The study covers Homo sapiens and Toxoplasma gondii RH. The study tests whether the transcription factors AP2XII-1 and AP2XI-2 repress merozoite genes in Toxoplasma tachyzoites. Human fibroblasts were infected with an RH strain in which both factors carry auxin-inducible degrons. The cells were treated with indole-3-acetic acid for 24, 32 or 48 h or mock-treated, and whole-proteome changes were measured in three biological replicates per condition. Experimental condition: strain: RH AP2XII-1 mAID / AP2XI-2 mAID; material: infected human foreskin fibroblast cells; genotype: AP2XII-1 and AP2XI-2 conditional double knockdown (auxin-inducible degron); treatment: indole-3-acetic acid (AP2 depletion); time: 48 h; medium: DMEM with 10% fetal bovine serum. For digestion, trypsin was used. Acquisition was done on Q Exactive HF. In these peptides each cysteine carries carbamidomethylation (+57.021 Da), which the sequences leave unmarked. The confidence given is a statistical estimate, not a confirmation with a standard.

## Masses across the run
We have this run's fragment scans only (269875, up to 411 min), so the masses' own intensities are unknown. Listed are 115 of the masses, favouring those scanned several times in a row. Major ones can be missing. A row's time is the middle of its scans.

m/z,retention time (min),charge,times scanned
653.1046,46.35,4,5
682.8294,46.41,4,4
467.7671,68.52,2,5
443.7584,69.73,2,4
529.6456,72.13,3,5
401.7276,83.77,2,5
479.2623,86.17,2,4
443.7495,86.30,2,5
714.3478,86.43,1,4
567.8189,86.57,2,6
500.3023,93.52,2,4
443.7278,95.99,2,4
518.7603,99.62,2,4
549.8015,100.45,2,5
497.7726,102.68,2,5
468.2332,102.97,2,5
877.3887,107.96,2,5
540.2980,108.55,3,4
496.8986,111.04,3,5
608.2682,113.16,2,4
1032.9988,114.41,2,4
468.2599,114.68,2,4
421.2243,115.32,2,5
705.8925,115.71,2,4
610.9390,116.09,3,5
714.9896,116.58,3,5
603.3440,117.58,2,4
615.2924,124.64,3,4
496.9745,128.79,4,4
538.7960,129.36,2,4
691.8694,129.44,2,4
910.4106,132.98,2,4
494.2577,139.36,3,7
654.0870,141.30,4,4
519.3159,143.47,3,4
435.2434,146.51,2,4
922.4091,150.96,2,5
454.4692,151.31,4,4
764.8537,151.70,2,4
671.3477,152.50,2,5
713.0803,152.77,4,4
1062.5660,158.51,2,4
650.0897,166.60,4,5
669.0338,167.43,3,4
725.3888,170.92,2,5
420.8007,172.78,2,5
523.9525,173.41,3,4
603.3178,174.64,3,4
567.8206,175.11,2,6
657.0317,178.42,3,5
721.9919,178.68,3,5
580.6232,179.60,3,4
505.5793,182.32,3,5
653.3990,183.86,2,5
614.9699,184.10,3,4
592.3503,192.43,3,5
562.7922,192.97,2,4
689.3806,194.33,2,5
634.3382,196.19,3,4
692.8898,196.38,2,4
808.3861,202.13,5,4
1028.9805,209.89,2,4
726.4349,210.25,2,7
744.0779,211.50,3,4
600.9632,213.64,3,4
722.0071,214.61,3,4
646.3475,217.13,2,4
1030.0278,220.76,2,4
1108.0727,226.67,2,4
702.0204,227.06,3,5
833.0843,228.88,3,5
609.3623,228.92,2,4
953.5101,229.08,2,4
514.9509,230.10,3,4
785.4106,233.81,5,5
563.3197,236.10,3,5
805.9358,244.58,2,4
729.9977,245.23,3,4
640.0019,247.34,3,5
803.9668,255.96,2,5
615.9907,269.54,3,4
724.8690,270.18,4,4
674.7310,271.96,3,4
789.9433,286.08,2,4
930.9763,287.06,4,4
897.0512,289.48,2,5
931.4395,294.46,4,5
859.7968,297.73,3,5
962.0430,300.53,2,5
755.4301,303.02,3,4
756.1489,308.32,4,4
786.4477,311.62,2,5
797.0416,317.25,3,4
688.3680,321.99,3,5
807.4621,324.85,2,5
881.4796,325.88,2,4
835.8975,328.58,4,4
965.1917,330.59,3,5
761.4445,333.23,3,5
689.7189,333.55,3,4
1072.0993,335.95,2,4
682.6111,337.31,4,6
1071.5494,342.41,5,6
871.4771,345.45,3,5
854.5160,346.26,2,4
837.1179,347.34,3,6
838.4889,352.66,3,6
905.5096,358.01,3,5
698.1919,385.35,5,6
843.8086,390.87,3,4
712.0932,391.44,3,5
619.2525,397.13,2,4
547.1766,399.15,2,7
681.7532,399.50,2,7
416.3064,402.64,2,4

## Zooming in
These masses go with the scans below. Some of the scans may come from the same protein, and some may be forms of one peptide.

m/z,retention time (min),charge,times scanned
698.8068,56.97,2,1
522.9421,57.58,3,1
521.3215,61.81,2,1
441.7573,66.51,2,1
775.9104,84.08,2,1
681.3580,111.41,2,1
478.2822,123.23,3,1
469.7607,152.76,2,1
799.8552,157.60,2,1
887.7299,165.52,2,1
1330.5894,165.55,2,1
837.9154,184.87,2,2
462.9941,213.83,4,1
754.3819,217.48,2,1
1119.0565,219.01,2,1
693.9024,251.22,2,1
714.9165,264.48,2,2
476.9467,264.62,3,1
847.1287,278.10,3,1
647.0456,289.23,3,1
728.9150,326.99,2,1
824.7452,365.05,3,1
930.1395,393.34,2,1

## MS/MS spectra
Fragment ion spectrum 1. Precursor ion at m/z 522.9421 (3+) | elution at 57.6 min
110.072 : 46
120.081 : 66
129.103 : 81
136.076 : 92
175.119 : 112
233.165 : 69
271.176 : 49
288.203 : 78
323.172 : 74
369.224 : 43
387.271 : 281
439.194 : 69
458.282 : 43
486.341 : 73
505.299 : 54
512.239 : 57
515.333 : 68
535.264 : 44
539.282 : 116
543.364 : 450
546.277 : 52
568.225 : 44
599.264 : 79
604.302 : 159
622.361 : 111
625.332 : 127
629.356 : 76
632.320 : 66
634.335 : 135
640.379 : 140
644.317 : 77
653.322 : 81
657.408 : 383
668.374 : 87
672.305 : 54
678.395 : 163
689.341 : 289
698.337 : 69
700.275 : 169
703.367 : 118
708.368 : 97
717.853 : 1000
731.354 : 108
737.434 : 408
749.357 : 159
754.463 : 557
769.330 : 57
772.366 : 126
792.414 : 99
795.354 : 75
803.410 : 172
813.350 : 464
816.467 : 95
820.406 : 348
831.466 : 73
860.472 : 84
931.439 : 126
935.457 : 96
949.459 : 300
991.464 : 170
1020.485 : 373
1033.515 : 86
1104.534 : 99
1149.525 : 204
Peak identities: H immonium at 110.072, y1 at 175.119, y2-NH3 at 271.176, y2 at 288.203, y7-NH3++ at 369.224, y3 at 387.271, internal HSVD at 439.194, y4 at 486.341, b5-CH4SO at 535.264, y5 at 543.364, b5 at 599.264, b6-CH4SO at 634.335, y6-NH3 at 640.379, y6 at 657.408, b6 at 698.337, y7-NH3 at 737.434, b7-CH4SO at 749.357, y7 at 754.463, b7-H2O at 795.354, b7 at 813.350
Interpretation: INM(+15.99)HSVDPNGVVLR
Reliability: 99%
Probable second peptide in the scan: IFGVEAEGEEKTEK (3+), giving y4 at 505.299, y7 at 820.406, y9 at 1020.485, y10 at 1149.525

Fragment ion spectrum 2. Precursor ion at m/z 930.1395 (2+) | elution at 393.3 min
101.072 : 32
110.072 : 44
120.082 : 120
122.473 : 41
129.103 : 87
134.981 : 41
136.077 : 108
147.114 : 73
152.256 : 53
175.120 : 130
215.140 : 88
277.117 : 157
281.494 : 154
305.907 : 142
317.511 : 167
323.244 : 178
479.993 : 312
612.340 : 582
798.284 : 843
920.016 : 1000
Peak identities: no assignments
Interpretation: no reliable match

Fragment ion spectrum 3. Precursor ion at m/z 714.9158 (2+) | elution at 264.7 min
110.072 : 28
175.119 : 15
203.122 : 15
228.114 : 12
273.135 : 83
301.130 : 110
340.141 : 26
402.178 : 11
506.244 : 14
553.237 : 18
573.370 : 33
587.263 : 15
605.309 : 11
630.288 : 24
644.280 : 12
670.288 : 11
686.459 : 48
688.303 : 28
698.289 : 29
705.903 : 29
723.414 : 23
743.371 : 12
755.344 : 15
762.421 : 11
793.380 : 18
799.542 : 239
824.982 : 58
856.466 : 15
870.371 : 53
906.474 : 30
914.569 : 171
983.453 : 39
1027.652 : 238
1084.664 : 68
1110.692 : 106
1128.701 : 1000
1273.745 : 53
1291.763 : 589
Peak identities: H immonium at 110.072, y1 at 175.119, a2 at 273.135, b2 at 301.130, b3 at 402.178, y5 at 573.370, b5 at 630.288, y6 at 686.459, b6 at 743.371, y7 at 799.542, b7 at 856.466, y8 at 914.569, y9 at 1027.652, y10-H2O at 1110.692, y10 at 1128.701, y11-H2O at 1273.745, y11 at 1291.763
Interpretation: HYTLDLLLTALR
Reliability: 99%

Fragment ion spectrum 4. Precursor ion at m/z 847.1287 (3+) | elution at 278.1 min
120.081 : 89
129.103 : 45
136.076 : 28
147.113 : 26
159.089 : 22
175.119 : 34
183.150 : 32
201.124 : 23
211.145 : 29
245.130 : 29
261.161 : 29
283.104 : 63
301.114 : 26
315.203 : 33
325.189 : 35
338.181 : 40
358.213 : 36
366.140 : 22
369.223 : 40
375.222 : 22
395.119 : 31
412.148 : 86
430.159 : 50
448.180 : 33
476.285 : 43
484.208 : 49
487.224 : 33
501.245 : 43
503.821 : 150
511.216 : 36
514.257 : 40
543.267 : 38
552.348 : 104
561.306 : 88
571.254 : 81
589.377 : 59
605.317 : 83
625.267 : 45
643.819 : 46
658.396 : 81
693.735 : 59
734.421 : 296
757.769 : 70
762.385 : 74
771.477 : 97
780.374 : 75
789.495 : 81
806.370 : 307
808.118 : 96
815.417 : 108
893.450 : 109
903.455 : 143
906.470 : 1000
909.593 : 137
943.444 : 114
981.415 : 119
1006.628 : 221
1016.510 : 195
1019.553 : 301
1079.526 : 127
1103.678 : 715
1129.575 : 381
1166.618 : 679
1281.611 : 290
Peak identities: F immonium at 120.081, y1-H2O at 129.103, y1 at 147.113, y2-NH3 at 201.124, y3 at 315.203, internal NPL at 325.189, internal PPPAL at 476.285, y10++ at 503.821, y11++ at 552.348, b7 at 806.370, y9 at 909.593, y10 at 1006.628, b9 at 1016.510, y11 at 1103.678, b10 at 1129.575
Interpretation: AKDFTENPLLFCPPPALLSIPAK
Reliability: 90%

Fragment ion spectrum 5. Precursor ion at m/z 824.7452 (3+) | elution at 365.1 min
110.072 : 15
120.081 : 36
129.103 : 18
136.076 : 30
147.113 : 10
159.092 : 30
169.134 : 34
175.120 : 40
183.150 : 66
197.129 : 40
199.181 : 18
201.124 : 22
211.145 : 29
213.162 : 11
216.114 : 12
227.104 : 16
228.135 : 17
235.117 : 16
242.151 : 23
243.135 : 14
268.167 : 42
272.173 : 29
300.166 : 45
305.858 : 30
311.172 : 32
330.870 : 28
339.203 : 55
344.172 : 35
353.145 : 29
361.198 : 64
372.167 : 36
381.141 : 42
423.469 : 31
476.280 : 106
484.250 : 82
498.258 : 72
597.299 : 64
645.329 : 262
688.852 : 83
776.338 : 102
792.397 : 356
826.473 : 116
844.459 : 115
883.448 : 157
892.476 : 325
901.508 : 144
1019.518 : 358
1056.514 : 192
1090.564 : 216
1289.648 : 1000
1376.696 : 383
Peak identities: H immonium at 110.072, F immonium at 120.081, W immonium at 159.092, y1 at 175.120, internal VAA at 242.151, internal PVA at 268.167, internal PVAA at 339.203, y2-NH3 at 344.172, y2 at 361.198, b4-NH3 at 381.141, y3 at 498.258, y4 at 645.329, y5 at 792.397, y7 at 1019.518, y8 at 1090.564
Interpretation: NGEPIPVAAASNM(+15.99)LANIFFHWR at M+1
Reliability: 90%

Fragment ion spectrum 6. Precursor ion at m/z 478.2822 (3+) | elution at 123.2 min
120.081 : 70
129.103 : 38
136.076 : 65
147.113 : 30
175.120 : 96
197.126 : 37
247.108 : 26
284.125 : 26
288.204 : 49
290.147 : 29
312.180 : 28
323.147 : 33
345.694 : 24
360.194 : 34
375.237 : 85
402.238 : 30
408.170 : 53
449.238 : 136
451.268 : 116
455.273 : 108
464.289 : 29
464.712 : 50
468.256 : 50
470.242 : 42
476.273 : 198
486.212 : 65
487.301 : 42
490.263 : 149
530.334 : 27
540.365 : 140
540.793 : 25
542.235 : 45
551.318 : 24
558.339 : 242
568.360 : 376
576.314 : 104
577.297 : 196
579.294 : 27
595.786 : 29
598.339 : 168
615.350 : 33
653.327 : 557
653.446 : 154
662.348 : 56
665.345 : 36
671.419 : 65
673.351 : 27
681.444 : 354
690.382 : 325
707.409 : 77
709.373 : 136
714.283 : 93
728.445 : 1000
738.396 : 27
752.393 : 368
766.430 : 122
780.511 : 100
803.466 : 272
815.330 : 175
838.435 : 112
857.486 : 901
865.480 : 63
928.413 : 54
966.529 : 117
Peak identities: Y immonium at 136.076, y1 at 175.120, y3 at 375.237, b5 at 455.273, y4 at 490.263, a6 at 540.365, b6 at 568.360, y5 at 653.327, a7 at 653.446, b7 at 681.444, y6 at 752.393, b8 at 780.511, y7 at 865.480
Interpretation: RAVGALLVYDVTR
Reliability: 99%
Probable second peptide in the scan: GHQYPAVLLLTGDHDDR (4+), giving y2 at 290.147, b3 at 323.147, b4 at 486.212, y4 at 542.235, y6 at 714.283, y7 at 815.330, y8 at 928.413

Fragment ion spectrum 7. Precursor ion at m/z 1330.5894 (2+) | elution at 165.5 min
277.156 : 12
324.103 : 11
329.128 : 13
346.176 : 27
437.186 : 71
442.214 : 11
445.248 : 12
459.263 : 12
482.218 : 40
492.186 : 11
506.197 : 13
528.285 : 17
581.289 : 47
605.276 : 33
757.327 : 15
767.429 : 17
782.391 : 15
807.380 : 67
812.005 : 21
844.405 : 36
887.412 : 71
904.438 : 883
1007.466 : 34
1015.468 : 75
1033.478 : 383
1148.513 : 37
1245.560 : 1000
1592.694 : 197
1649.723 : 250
Peak identities: b2 at 277.156, internal YC at 324.103, b3 at 437.186, y3 at 482.218, y4 at 581.289, b5-H2O at 605.276, y6 at 807.380, y7-NH3 at 887.412, y7 at 904.438, y8-H2O at 1015.468, y8 at 1033.478, y9 at 1148.513, y10 at 1245.560, y13 at 1592.694, y14 at 1649.723
Interpretation: IYCVSINCGPSYPDEPPEVCFR at M+1
Reliability: 98%

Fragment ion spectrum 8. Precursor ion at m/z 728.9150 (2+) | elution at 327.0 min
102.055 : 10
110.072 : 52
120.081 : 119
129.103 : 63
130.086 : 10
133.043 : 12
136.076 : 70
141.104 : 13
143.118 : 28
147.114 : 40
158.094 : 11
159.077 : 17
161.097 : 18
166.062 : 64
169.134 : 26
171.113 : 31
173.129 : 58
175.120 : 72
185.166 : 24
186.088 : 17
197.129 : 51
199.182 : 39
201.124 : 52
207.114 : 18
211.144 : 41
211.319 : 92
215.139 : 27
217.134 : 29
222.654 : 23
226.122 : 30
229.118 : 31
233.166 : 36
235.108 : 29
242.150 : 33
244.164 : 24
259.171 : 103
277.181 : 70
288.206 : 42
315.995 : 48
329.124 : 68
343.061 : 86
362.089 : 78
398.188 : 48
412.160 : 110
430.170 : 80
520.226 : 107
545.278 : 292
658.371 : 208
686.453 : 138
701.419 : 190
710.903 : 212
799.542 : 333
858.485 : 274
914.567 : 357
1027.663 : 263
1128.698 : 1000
Compared with scan 3, the neutral mass is about 28.00 Da heavier. The peaks in common include scan 3's y1, y6, y7, y8, y9 and y10. Moved by the same mass: scan 3's b2 to 329.124, b3 to 430.170.
Peak identities: H immonium at 110.072, Y immonium at 136.076, y1-NH3 at 158.094, b1 at 166.062, y1 at 175.120, internal TL-H2O at 197.129, internal LD-CO at 201.124, internal TL at 215.139, internal LD at 229.118, y2 at 288.206, b2 at 329.124, b3-H2O at 412.160, b3 at 430.170, y6 at 686.453, y7 at 799.542, y8 at 914.567, y9 at 1027.663, y10 at 1128.698
Interpretation: (+27.99)-HYTLDLLLTALR
Reliability: 90%

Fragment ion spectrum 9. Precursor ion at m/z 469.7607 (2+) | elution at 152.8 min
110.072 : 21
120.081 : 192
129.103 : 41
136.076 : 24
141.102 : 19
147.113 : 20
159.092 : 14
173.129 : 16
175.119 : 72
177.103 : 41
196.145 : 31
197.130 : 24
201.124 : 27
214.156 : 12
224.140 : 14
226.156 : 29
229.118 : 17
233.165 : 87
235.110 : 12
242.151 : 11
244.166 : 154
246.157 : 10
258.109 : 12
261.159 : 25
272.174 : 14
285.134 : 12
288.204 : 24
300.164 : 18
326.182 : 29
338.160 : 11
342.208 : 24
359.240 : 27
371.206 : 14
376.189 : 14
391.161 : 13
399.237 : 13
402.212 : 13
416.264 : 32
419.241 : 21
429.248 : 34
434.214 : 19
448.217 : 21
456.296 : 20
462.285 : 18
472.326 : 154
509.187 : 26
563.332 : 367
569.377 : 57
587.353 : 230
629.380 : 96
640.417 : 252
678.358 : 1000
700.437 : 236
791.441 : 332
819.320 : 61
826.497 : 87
Peak identities: F immonium at 120.081, y1 at 175.119, internal LD-CO at 201.124, internal QL-CO at 214.156, internal LD at 229.118, a2 at 233.165, internal QL at 242.151, b2 at 261.159, y2 at 288.204, b3 at 376.189, internal DFQ at 391.161, y3-NH3 at 399.237, y3 at 416.264, y4 at 563.332, y5 at 678.358, y6 at 791.441
Interpretation: FLDFQLR
Reliability: 99%
Probable second peptide in the scan: IWALLPAR (2+), giving y2 at 246.157, b3 at 371.206, y4 at 456.296, y5 at 569.377, y6 at 640.417, y7 at 826.497

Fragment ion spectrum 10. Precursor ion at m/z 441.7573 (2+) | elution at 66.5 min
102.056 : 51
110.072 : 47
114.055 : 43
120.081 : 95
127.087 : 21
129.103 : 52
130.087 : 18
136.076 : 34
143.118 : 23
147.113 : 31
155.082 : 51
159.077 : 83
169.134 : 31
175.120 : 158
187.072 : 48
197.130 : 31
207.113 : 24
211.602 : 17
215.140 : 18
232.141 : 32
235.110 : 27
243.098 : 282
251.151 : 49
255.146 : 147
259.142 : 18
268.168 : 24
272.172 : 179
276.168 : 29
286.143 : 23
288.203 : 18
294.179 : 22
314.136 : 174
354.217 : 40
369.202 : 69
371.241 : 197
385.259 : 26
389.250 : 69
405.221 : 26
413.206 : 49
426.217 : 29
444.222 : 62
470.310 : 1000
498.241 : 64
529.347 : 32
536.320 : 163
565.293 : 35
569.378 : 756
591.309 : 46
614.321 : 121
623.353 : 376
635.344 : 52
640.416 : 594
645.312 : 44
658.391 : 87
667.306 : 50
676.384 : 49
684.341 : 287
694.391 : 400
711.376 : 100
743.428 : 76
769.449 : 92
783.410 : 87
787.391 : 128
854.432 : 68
Peak identities: E immonium at 102.056, b1 at 114.055, internal VP-CO at 169.134, y1 at 175.120, internal VP at 197.130, b2 at 243.098, y2-NH3 at 255.146, y2 at 272.172, a3 at 286.143, b3 at 314.136, y3-NH3 at 354.217, y3 at 371.241, b4 at 413.206, y4 at 470.310, y5 at 569.378, y6 at 640.416
Interpretation: (+42.01)-AEAVVVPR
Reliability: 99%

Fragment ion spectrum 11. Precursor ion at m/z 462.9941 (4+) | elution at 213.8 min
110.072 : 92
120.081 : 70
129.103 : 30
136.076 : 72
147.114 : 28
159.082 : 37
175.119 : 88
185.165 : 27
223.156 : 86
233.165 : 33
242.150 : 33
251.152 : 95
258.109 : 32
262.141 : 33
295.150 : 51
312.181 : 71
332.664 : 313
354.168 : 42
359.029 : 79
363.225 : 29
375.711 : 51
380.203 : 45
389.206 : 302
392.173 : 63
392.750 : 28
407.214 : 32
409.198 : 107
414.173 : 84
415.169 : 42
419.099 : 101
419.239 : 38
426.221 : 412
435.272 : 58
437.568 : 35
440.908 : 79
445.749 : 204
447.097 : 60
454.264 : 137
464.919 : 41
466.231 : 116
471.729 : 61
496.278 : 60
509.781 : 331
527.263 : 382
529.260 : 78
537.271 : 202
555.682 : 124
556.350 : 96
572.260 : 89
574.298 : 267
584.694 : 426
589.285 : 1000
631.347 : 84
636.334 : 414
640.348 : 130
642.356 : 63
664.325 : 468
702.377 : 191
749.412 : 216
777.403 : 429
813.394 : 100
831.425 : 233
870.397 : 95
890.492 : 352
Peak identities: H immonium at 110.072, F immonium at 120.081, Y immonium at 136.076, y1 at 175.119, a2 at 223.156, internal LQ at 242.150, b2 at 251.152, internal QE at 258.109, y4++ at 295.150, y2 at 312.181, b5++ at 332.664, b3-H2O at 380.203, b6++ at 389.206, y3-NH3 at 409.198, y3 at 426.221, b7++ at 445.749, y7-NH3++ at 471.729, b8++ at 509.781, b4 at 527.263, y4-NH3 at 572.260, b9++ at 574.298, y4 at 589.285, b5 at 664.325, y5 at 702.377, a6 at 749.412, b6 at 777.403, y6-H2O at 813.394, y6 at 831.425, b7 at 890.492
Interpretation: HIFEHLLQEIYNHR
Reliability: 99%

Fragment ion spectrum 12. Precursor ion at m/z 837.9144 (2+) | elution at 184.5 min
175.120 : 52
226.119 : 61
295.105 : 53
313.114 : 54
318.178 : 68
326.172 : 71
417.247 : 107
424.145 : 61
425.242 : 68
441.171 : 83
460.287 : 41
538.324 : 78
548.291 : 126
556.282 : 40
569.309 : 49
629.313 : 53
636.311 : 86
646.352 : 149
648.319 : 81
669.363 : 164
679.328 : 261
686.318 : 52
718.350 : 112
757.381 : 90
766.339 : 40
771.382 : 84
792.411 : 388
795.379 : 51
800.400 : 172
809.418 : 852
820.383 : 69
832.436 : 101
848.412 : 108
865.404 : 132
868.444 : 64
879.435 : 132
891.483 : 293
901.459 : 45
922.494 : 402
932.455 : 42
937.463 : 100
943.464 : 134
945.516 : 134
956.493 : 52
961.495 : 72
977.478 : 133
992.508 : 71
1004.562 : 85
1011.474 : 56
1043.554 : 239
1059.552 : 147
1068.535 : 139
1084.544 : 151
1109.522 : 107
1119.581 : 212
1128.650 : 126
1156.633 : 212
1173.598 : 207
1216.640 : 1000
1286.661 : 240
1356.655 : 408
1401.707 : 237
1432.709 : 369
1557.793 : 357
Peak identities: b3-NH3 at 313.114, y3 at 318.178, internal PDI at 326.172, y4 at 417.247, internal PDIV at 425.242, b4-H2O at 441.171, internal PDIVI at 538.324, y5 at 548.291, internal PDIVIM at 669.363, y6 at 679.328, b7-H2O at 766.339, y7 at 792.411, b8-H2O at 865.404, y8 at 891.483, y9 at 1004.562, b10-H2O at 1109.522, y10 at 1119.581, y11 at 1216.640, y13 at 1432.709
Interpretation: QNSEPDIVIMMVGNK
Reliability: 99%

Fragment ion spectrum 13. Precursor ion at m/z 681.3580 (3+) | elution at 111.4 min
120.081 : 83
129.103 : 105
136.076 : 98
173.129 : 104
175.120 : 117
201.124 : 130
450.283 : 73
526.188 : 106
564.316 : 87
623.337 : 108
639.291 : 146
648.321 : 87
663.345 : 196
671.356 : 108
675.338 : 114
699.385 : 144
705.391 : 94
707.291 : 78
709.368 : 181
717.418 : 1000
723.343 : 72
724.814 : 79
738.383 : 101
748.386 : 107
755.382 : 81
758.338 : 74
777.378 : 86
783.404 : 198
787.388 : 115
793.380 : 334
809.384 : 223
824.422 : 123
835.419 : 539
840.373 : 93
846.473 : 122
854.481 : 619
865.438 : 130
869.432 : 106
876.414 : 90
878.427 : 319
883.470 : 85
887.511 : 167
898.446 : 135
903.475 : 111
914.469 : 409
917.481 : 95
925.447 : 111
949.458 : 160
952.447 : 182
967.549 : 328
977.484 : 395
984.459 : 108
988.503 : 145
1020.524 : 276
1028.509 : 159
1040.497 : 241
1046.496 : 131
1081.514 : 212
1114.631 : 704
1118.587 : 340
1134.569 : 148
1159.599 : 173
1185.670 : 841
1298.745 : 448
Peak identities: F immonium at 120.081, y1-H2O at 129.103, a2 at 173.129, b2 at 201.124, y13-NH3++ at 705.391, y7 at 717.418, b8-NH3 at 840.373, y8 at 854.481, y9 at 967.549, y10 at 1114.631, y11 at 1185.670, y12 at 1298.745
Interpretation: VTEDGNQLAFIHPTSTLAK
Reliability: 90%

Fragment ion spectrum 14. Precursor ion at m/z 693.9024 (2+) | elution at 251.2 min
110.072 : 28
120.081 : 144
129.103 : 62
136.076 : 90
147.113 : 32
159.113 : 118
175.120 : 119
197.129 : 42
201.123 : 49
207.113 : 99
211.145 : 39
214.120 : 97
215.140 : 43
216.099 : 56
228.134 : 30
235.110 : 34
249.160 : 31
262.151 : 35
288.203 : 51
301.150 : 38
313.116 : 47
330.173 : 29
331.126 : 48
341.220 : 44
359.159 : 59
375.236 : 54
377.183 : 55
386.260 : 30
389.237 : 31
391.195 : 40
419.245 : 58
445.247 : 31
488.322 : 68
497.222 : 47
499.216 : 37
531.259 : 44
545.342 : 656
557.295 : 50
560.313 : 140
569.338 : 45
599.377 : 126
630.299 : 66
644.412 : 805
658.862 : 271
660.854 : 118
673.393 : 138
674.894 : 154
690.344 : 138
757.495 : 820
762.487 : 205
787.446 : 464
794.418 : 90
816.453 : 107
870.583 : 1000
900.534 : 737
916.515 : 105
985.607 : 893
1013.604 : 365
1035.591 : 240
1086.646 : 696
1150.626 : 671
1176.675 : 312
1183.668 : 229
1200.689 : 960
Peak identities: a2 at 159.113, y1 at 175.120, internal LS at 201.123, internal VN at 214.120, internal NT at 216.099, y2 at 262.151, b3 at 301.150, internal NTD-H2O at 313.116, internal NTD at 331.126, y3 at 375.236, y4 at 488.322, b5-H2O at 499.216, y5 at 545.342, y6 at 644.412, y7 at 757.495, y8 at 870.583, y9 at 985.607, y10 at 1086.646, y11-NH3 at 1183.668, y11 at 1200.689
Interpretation: SVNTDLLVGLLSR
Reliability: 99%

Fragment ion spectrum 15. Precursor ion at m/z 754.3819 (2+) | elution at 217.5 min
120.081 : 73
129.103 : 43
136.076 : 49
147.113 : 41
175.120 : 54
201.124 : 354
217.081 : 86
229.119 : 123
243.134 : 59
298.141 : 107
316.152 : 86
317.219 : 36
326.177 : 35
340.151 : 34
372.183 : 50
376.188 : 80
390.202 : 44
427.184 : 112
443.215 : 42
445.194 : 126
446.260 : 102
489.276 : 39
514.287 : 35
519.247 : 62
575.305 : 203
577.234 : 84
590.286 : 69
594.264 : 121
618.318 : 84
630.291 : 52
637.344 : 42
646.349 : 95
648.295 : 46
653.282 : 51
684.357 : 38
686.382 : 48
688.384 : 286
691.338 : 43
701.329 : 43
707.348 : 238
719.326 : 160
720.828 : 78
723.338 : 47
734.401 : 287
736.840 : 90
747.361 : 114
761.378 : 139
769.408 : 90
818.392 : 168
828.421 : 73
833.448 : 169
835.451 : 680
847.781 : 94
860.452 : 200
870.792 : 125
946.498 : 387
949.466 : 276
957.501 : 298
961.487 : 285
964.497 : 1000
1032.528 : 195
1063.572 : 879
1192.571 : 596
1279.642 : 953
Peak identities: F immonium at 120.081, y1-H2O at 129.103, y1 at 147.113, a2 at 201.124, internal SE at 217.081, b2 at 229.119, internal LE at 243.134, b3-H2O at 298.141, b3 at 316.152, y3 at 317.219, internal VEF at 376.188, internal EFL at 390.202, b4-H2O at 427.184, internal LEEA at 443.215, b4 at 445.194, y4 at 446.260, internal EFLE at 519.247, y5 at 575.305, y6 at 688.384, y7 at 835.451, y8-H2O at 946.498, y8 at 964.497, y9 at 1063.572, y11 at 1279.642
Interpretation: DISEVEFLEEAVK
Reliability: 99%

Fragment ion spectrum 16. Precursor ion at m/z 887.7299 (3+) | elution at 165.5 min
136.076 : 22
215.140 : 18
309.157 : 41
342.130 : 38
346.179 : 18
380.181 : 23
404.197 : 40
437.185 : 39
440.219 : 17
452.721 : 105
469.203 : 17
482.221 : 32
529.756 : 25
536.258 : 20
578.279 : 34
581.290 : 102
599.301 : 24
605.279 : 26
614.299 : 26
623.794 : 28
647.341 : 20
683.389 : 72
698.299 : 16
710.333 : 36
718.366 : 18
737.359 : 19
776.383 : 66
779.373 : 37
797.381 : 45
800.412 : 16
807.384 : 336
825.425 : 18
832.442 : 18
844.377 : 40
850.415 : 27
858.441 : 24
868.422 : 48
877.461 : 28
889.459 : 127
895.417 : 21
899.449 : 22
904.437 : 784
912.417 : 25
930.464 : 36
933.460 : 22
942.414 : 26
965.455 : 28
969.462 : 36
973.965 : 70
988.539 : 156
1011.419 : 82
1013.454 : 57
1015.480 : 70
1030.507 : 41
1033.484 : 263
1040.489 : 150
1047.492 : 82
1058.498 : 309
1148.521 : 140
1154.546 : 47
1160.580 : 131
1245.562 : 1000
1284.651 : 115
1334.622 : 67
Peak identities: Y immonium at 136.076, internal PDE at 342.130, y6++ at 404.197, b3 at 437.185, y7++ at 452.721, y3 at 482.221, b4 at 536.258, y4 at 581.290, b5-H2O at 605.279, y5 at 710.333, b6-H2O at 718.366, y6 at 807.384, b7 at 850.415, y7 at 904.437, y8-H2O at 1015.480, y8 at 1033.484, y9 at 1148.521, y10 at 1245.562
Interpretation: IYCVSINCGPSYPDEPPEVCFR at M+2
Reliability: 98%

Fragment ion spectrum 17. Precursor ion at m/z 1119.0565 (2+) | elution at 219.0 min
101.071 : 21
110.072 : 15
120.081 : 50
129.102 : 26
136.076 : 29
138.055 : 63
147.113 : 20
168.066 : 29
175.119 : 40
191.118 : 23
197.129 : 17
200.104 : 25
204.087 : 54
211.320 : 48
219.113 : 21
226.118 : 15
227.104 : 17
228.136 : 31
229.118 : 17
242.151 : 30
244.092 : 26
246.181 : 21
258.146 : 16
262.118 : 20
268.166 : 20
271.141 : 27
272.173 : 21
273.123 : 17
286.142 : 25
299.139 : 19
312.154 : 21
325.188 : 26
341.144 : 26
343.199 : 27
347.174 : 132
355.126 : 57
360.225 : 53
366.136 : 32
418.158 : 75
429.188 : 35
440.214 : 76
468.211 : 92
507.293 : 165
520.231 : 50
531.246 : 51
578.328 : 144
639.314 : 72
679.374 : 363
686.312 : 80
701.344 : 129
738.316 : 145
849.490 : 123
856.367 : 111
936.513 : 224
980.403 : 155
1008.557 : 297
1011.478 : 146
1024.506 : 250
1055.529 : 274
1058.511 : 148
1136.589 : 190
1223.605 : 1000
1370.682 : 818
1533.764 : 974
Peak identities: Q immonium at 101.071, F immonium at 120.081, y1-H2O at 129.102, Y immonium at 136.076, y1 at 147.113, a2 at 191.118, internal AQ at 200.104, b2 at 219.113, internal AN(+0.98)G at 244.092, y2 at 246.181, internal SAV at 258.146, internal FN at 262.118, internal AQA at 271.141, internal N(+0.98)GL at 286.142, y3-NH3 at 343.199, b3 at 347.174, y3 at 360.225, y4 at 507.293, y5 at 578.328, y6 at 679.374, b7-NH3 at 686.312, y8 at 849.490, y9 at 936.513, y11 at 1136.589, y12 at 1223.605, y13 at 1370.682, y14 at 1533.764
Interpretation: FAQAN(+0.98)GLYFSEASAVTAFNVK at M+1
Reliability: 90%

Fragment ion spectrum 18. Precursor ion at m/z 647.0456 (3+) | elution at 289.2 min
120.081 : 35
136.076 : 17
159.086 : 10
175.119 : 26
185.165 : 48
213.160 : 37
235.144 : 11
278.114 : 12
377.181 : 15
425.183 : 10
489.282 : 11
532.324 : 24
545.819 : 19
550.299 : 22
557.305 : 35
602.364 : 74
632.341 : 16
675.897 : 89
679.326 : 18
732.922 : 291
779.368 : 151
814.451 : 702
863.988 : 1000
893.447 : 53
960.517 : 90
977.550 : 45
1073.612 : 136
Peak identities: F immonium at 120.081, Y immonium at 136.076, y1 at 175.119, a2 at 185.165, b2 at 213.160, internal YN at 278.114, internal VYN at 377.181, internal YNF at 425.183, y8++ at 489.282, y4 at 532.324, y9++ at 545.819, y10++ at 602.364, y11++ at 675.897, y12++ at 732.922, y13++ at 814.451, y14++ at 863.988, y8-NH3 at 960.517, y8 at 977.550, y9-NH3 at 1073.612
Interpretation: LVVYNFILTTSRPFLR
Reliability: 99%

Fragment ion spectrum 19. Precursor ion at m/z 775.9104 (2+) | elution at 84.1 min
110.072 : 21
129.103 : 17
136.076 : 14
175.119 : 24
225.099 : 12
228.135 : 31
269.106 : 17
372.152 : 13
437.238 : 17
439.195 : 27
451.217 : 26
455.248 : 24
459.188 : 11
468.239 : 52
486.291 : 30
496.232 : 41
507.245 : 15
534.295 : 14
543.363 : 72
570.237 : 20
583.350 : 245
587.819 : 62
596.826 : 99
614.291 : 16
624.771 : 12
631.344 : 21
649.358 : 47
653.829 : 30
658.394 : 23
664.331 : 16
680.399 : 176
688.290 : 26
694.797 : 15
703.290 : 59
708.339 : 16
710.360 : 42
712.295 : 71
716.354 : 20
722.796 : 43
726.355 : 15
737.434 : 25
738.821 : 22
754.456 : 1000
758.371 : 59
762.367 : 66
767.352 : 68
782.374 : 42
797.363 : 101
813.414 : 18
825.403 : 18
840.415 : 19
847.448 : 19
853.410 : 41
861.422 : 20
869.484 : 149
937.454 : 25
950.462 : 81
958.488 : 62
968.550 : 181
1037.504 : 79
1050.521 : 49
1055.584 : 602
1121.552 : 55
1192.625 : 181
Compared with scan 1, the neutral mass is about 16.00 Da lighter. The peaks in common include that scan's y1, y5 and y7. Moved by the same mass: scan 1's b7 to 797.363.
Peak identities: H immonium at 110.072, y1 at 175.119, internal HS at 225.099, b2 at 228.135, internal MH at 269.106, b8-NH3++ at 439.195, a4 at 468.239, b4 at 496.232, y5 at 543.363, y11-H2O++ at 587.819, y11++ at 596.826, y12-NH3++ at 653.829, b6-H2O at 664.331, y13-H2O++ at 710.360, y7-NH3 at 737.434, y7 at 754.456, b7 at 797.363, y8 at 869.484, y9 at 968.550, y10 at 1055.584, y11 at 1192.625
Interpretation: INMHSVDPNGVVLR
Reliability: 99%

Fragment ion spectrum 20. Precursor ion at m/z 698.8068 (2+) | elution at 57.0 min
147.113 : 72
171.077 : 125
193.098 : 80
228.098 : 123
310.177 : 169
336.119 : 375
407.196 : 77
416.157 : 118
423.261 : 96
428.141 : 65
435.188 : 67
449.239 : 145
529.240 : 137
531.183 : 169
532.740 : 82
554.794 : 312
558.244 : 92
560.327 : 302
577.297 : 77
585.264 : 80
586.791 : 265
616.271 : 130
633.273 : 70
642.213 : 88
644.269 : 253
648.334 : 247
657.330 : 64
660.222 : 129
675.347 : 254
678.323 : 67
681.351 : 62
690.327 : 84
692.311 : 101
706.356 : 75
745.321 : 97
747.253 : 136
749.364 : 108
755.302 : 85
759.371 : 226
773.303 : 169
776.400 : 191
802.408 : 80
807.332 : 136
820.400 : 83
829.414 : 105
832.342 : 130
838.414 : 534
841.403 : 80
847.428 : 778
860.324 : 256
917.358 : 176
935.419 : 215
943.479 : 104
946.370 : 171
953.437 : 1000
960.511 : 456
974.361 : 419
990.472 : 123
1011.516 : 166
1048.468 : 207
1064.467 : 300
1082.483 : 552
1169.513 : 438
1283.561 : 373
Peak identities: y1 at 147.113, b2 at 171.077, b3 at 228.098, y2 at 310.177, internal YDH at 416.157, y3 at 423.261, internal YDHL at 529.240, internal DYDH at 531.183, y8-H2O++ at 532.740, y4 at 560.327, y9++ at 585.264, y11-H2O++ at 633.273, y5-H2O at 657.330, y5 at 675.347, y6-H2O at 820.400, y6 at 838.414, y7-H2O at 935.419, y7 at 953.437, b9 at 974.361, y8-H2O at 1064.467, y8 at 1082.483, y9 at 1169.513, y11 at 1283.561
Interpretation: (+42.01)-AGGSEDYDHLYK
Reliability: 99%
Probable second peptide in the scan: GYDVIAQAQSGTGK (2+), giving b3 at 336.119, b4 at 435.188, y5 at 449.239, y6 at 577.297, y7 at 648.334, y9 at 847.428, y10 at 960.511

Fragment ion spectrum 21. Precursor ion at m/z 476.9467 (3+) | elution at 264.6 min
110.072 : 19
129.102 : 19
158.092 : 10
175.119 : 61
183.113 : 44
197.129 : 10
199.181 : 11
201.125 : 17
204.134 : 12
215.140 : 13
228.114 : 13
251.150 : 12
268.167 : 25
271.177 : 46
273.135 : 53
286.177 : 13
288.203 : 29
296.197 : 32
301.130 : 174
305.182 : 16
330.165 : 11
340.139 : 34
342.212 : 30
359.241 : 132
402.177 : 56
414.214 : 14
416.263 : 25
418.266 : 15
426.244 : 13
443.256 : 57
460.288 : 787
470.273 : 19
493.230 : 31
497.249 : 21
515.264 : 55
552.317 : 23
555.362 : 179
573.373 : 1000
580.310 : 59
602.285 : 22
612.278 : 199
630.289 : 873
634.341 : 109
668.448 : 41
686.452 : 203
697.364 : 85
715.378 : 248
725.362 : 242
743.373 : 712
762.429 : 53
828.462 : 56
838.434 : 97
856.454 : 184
Same neutral mass as scan 3, in a different charge state and at about the same time. Recurring here: scan 3's b2, b3, b5, b6, b7, y1, y5 and y6.
Peak identities: H immonium at 110.072, y1-NH3 at 158.092, y1 at 175.119, internal TL-H2O at 197.129, internal TL at 215.140, internal LTA-H2O at 268.167, y2-NH3 at 271.177, a2 at 273.135, internal LTA at 286.177, y2 at 288.203, b2 at 301.130, internal TLD at 330.165, y3-NH3 at 342.212, y3 at 359.241, b3 at 402.177, y4 at 460.288, internal YTLD at 493.230, b4-H2O at 497.249, b4 at 515.264, y5-H2O at 555.362, y5 at 573.373, b5-H2O at 612.278, b5 at 630.289, y6-H2O at 668.448, y6 at 686.452, a6 at 715.378, b6-H2O at 725.362, b6 at 743.373, a7 at 828.462, b7 at 856.454
Interpretation: HYTLDLLLTALR
Reliability: 99%

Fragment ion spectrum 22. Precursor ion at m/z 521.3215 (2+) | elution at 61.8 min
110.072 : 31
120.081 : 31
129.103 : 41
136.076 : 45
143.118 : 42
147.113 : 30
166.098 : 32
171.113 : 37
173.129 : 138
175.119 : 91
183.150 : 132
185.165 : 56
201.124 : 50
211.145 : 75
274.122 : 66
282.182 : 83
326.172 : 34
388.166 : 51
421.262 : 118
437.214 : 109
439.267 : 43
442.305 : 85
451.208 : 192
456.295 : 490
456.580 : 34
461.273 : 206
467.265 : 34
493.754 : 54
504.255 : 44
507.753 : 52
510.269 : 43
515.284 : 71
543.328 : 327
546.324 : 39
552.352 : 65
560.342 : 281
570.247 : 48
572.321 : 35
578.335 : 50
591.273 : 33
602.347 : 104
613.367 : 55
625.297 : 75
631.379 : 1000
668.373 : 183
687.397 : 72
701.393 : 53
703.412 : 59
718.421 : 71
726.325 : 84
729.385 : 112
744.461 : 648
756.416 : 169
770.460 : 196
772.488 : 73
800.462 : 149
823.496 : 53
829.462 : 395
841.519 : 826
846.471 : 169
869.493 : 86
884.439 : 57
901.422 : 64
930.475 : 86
Peak identities: y1-H2O at 129.103, internal AV-CO at 143.118, y1 at 147.113, internal AV at 171.113, a2 at 173.129, internal PL-CO at 183.150, b2 at 201.124, internal PL at 211.145, internal PLA at 282.182, y9++ at 421.262, y5 at 461.273, y6 at 560.342, y7-H2O at 613.367, y7 at 631.379, y8 at 744.461, y9 at 841.519
Interpretation: TVPLAVGGTVK
Reliability: 99%

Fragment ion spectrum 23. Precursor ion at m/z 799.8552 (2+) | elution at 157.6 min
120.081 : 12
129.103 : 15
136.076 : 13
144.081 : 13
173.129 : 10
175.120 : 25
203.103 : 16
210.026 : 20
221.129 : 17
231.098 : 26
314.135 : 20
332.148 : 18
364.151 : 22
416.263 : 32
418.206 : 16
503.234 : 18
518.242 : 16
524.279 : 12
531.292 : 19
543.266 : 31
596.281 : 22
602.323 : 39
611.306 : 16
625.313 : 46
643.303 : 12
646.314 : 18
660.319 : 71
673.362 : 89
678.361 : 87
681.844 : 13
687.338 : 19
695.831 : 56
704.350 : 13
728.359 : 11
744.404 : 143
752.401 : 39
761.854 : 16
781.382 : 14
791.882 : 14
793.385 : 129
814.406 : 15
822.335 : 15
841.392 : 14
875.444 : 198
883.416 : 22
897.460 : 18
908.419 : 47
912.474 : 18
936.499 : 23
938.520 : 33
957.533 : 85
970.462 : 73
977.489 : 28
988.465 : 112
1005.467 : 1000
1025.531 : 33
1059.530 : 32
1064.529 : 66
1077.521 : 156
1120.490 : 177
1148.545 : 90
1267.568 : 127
Peak identities: F immonium at 120.081, y1 at 175.120, a2 at 203.103, b2 at 231.098, b3-H2O at 314.135, b3 at 332.148, internal TFD at 364.151, y4 at 418.206, y9++ at 503.234, y5 at 531.292, y6 at 678.361, y7 at 793.385, y8 at 908.419, y9 at 1005.467, y10 at 1120.490, y11 at 1267.568
Interpretation: TETFDPDDFLGGER
Reliability: 99%
Probable second peptide in the scan: VKADRDESSPYAAMMAAADVAAR (3+), giving y4 at 416.263, y7 at 673.362, y8 at 744.404, b7 at 814.406, y9 at 875.444, y11 at 1077.521

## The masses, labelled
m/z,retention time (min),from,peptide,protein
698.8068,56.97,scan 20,(+42.01)-AGGSEDYDHLYK,"Rab 11b, putative (A0A0F7UVJ8)"
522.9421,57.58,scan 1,INM(+15.99)HSVDPNGVVLR,"Ubiquitin-conjugating enzyme E2, putative (A0A0F7V7V4)"
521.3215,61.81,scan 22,TVPLAVGGTVK,"Rab 11b, putative (A0A0F7UVJ8)"
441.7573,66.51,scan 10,(+42.01)-AEAVVVPR,"Ubiquitin-conjugating enzyme E2, putative (A0A0F7V7V4)"
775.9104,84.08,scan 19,INMHSVDPNGVVLR,"Ubiquitin-conjugating enzyme E2, putative (A0A0F7V7V4)"
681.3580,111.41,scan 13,VTEDGNQLAFIHPTSTLAK,"ATP-dependent helicase, putative (A0A0F7UNS4)"
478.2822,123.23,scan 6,RAVGALLVYDVTR,"Rab 11b, putative (A0A0F7UVJ8)"
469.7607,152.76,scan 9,FLDFQLR,RBR-type E3 ubiquitin transferase (B9Q748)
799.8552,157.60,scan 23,TETFDPDDFLGGER,RBR-type E3 ubiquitin transferase (B9Q748)
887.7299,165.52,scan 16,IYCVSINCGPSYPDEPPEVCFR at M+2,"Ubiquitin-conjugating enzyme E2, putative (A0A0F7V7V4)"
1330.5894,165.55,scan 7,IYCVSINCGPSYPDEPPEVCFR at M+1,"Ubiquitin-conjugating enzyme E2, putative (A0A0F7V7V4)"
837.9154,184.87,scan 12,QNSEPDIVIMMVGNK,"Rab 11b, putative (A0A0F7UVJ8)"
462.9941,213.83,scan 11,HIFEHLLQEIYNHR,"Rab 11b, putative (A0A0F7UVJ8)"
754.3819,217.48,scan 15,DISEVEFLEEAVK,RBR-type E3 ubiquitin transferase (B9Q748)
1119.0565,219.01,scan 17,FAQAN(+0.98)GLYFSEASAVTAFNVK at M+1,"Rab 11b, putative (A0A0F7UVJ8)"
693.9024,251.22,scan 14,SVNTDLLVGLLSR,"ATP-dependent helicase, putative (A0A0F7UNS4)"
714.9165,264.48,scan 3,HYTLDLLLTALR,"Ubiquitin-conjugating enzyme E2, putative (A0A0F7V7V4)"
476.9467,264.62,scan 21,HYTLDLLLTALR,"Ubiquitin-conjugating enzyme E2, putative (A0A0F7V7V4)"
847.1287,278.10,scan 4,AKDFTENPLLFCPPPALLSIPAK,"ATP-dependent helicase, putative (A0A0F7UNS4)"
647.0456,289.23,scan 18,LVVYNFILTTSRPFLR,"ATP-dependent helicase, putative (A0A0F7UNS4)"
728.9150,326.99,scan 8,(+27.99)-HYTLDLLLTALR,"Ubiquitin-conjugating enzyme E2, putative (A0A0F7V7V4)"
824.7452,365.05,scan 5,NGEPIPVAAASNM(+15.99)LANIFFHWR at M+1,Proteasome subunit beta (B9PQJ5)
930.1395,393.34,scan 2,not assigned,-

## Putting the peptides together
- Scans 1, 3, 7, 8, 10, 16, 19 and 21: 4 peptides of Ubiquitin-conjugating enzyme E2, putative (BN1205_094120, A0A0F7V7V4, Toxoplasma gondii). These scans cover residues 2-9, 60-81, 84-97 and 109-120 of its 140 residues.
- Scans 4, 13, 14 and 18: 4 peptides of ATP-dependent helicase, putative (BN1205_012760, A0A0F7UNS4, Toxoplasma gondii). These scans cover residues 622-634, 664-686, 1399-1417 and 1424-1439 of its 1603 residues.
- Scans 6, 11, 12, 17, 20 and 22: 6 peptides of Rab 11b, putative (BN1205_011530, A0A0F7UVJ8, Toxoplasma gondii). These scans cover residues 2-13, 52-62, 84-96, 112-126 and 147-181 of its 226 residues.
- Scans 9, 15 and 23: 3 peptides of RBR-type E3 ubiquitin transferase (BN1205_061310, B9Q748, Toxoplasma gondii). These scans cover residues 276-282, 565-577 and 625-638 of its 673 residues.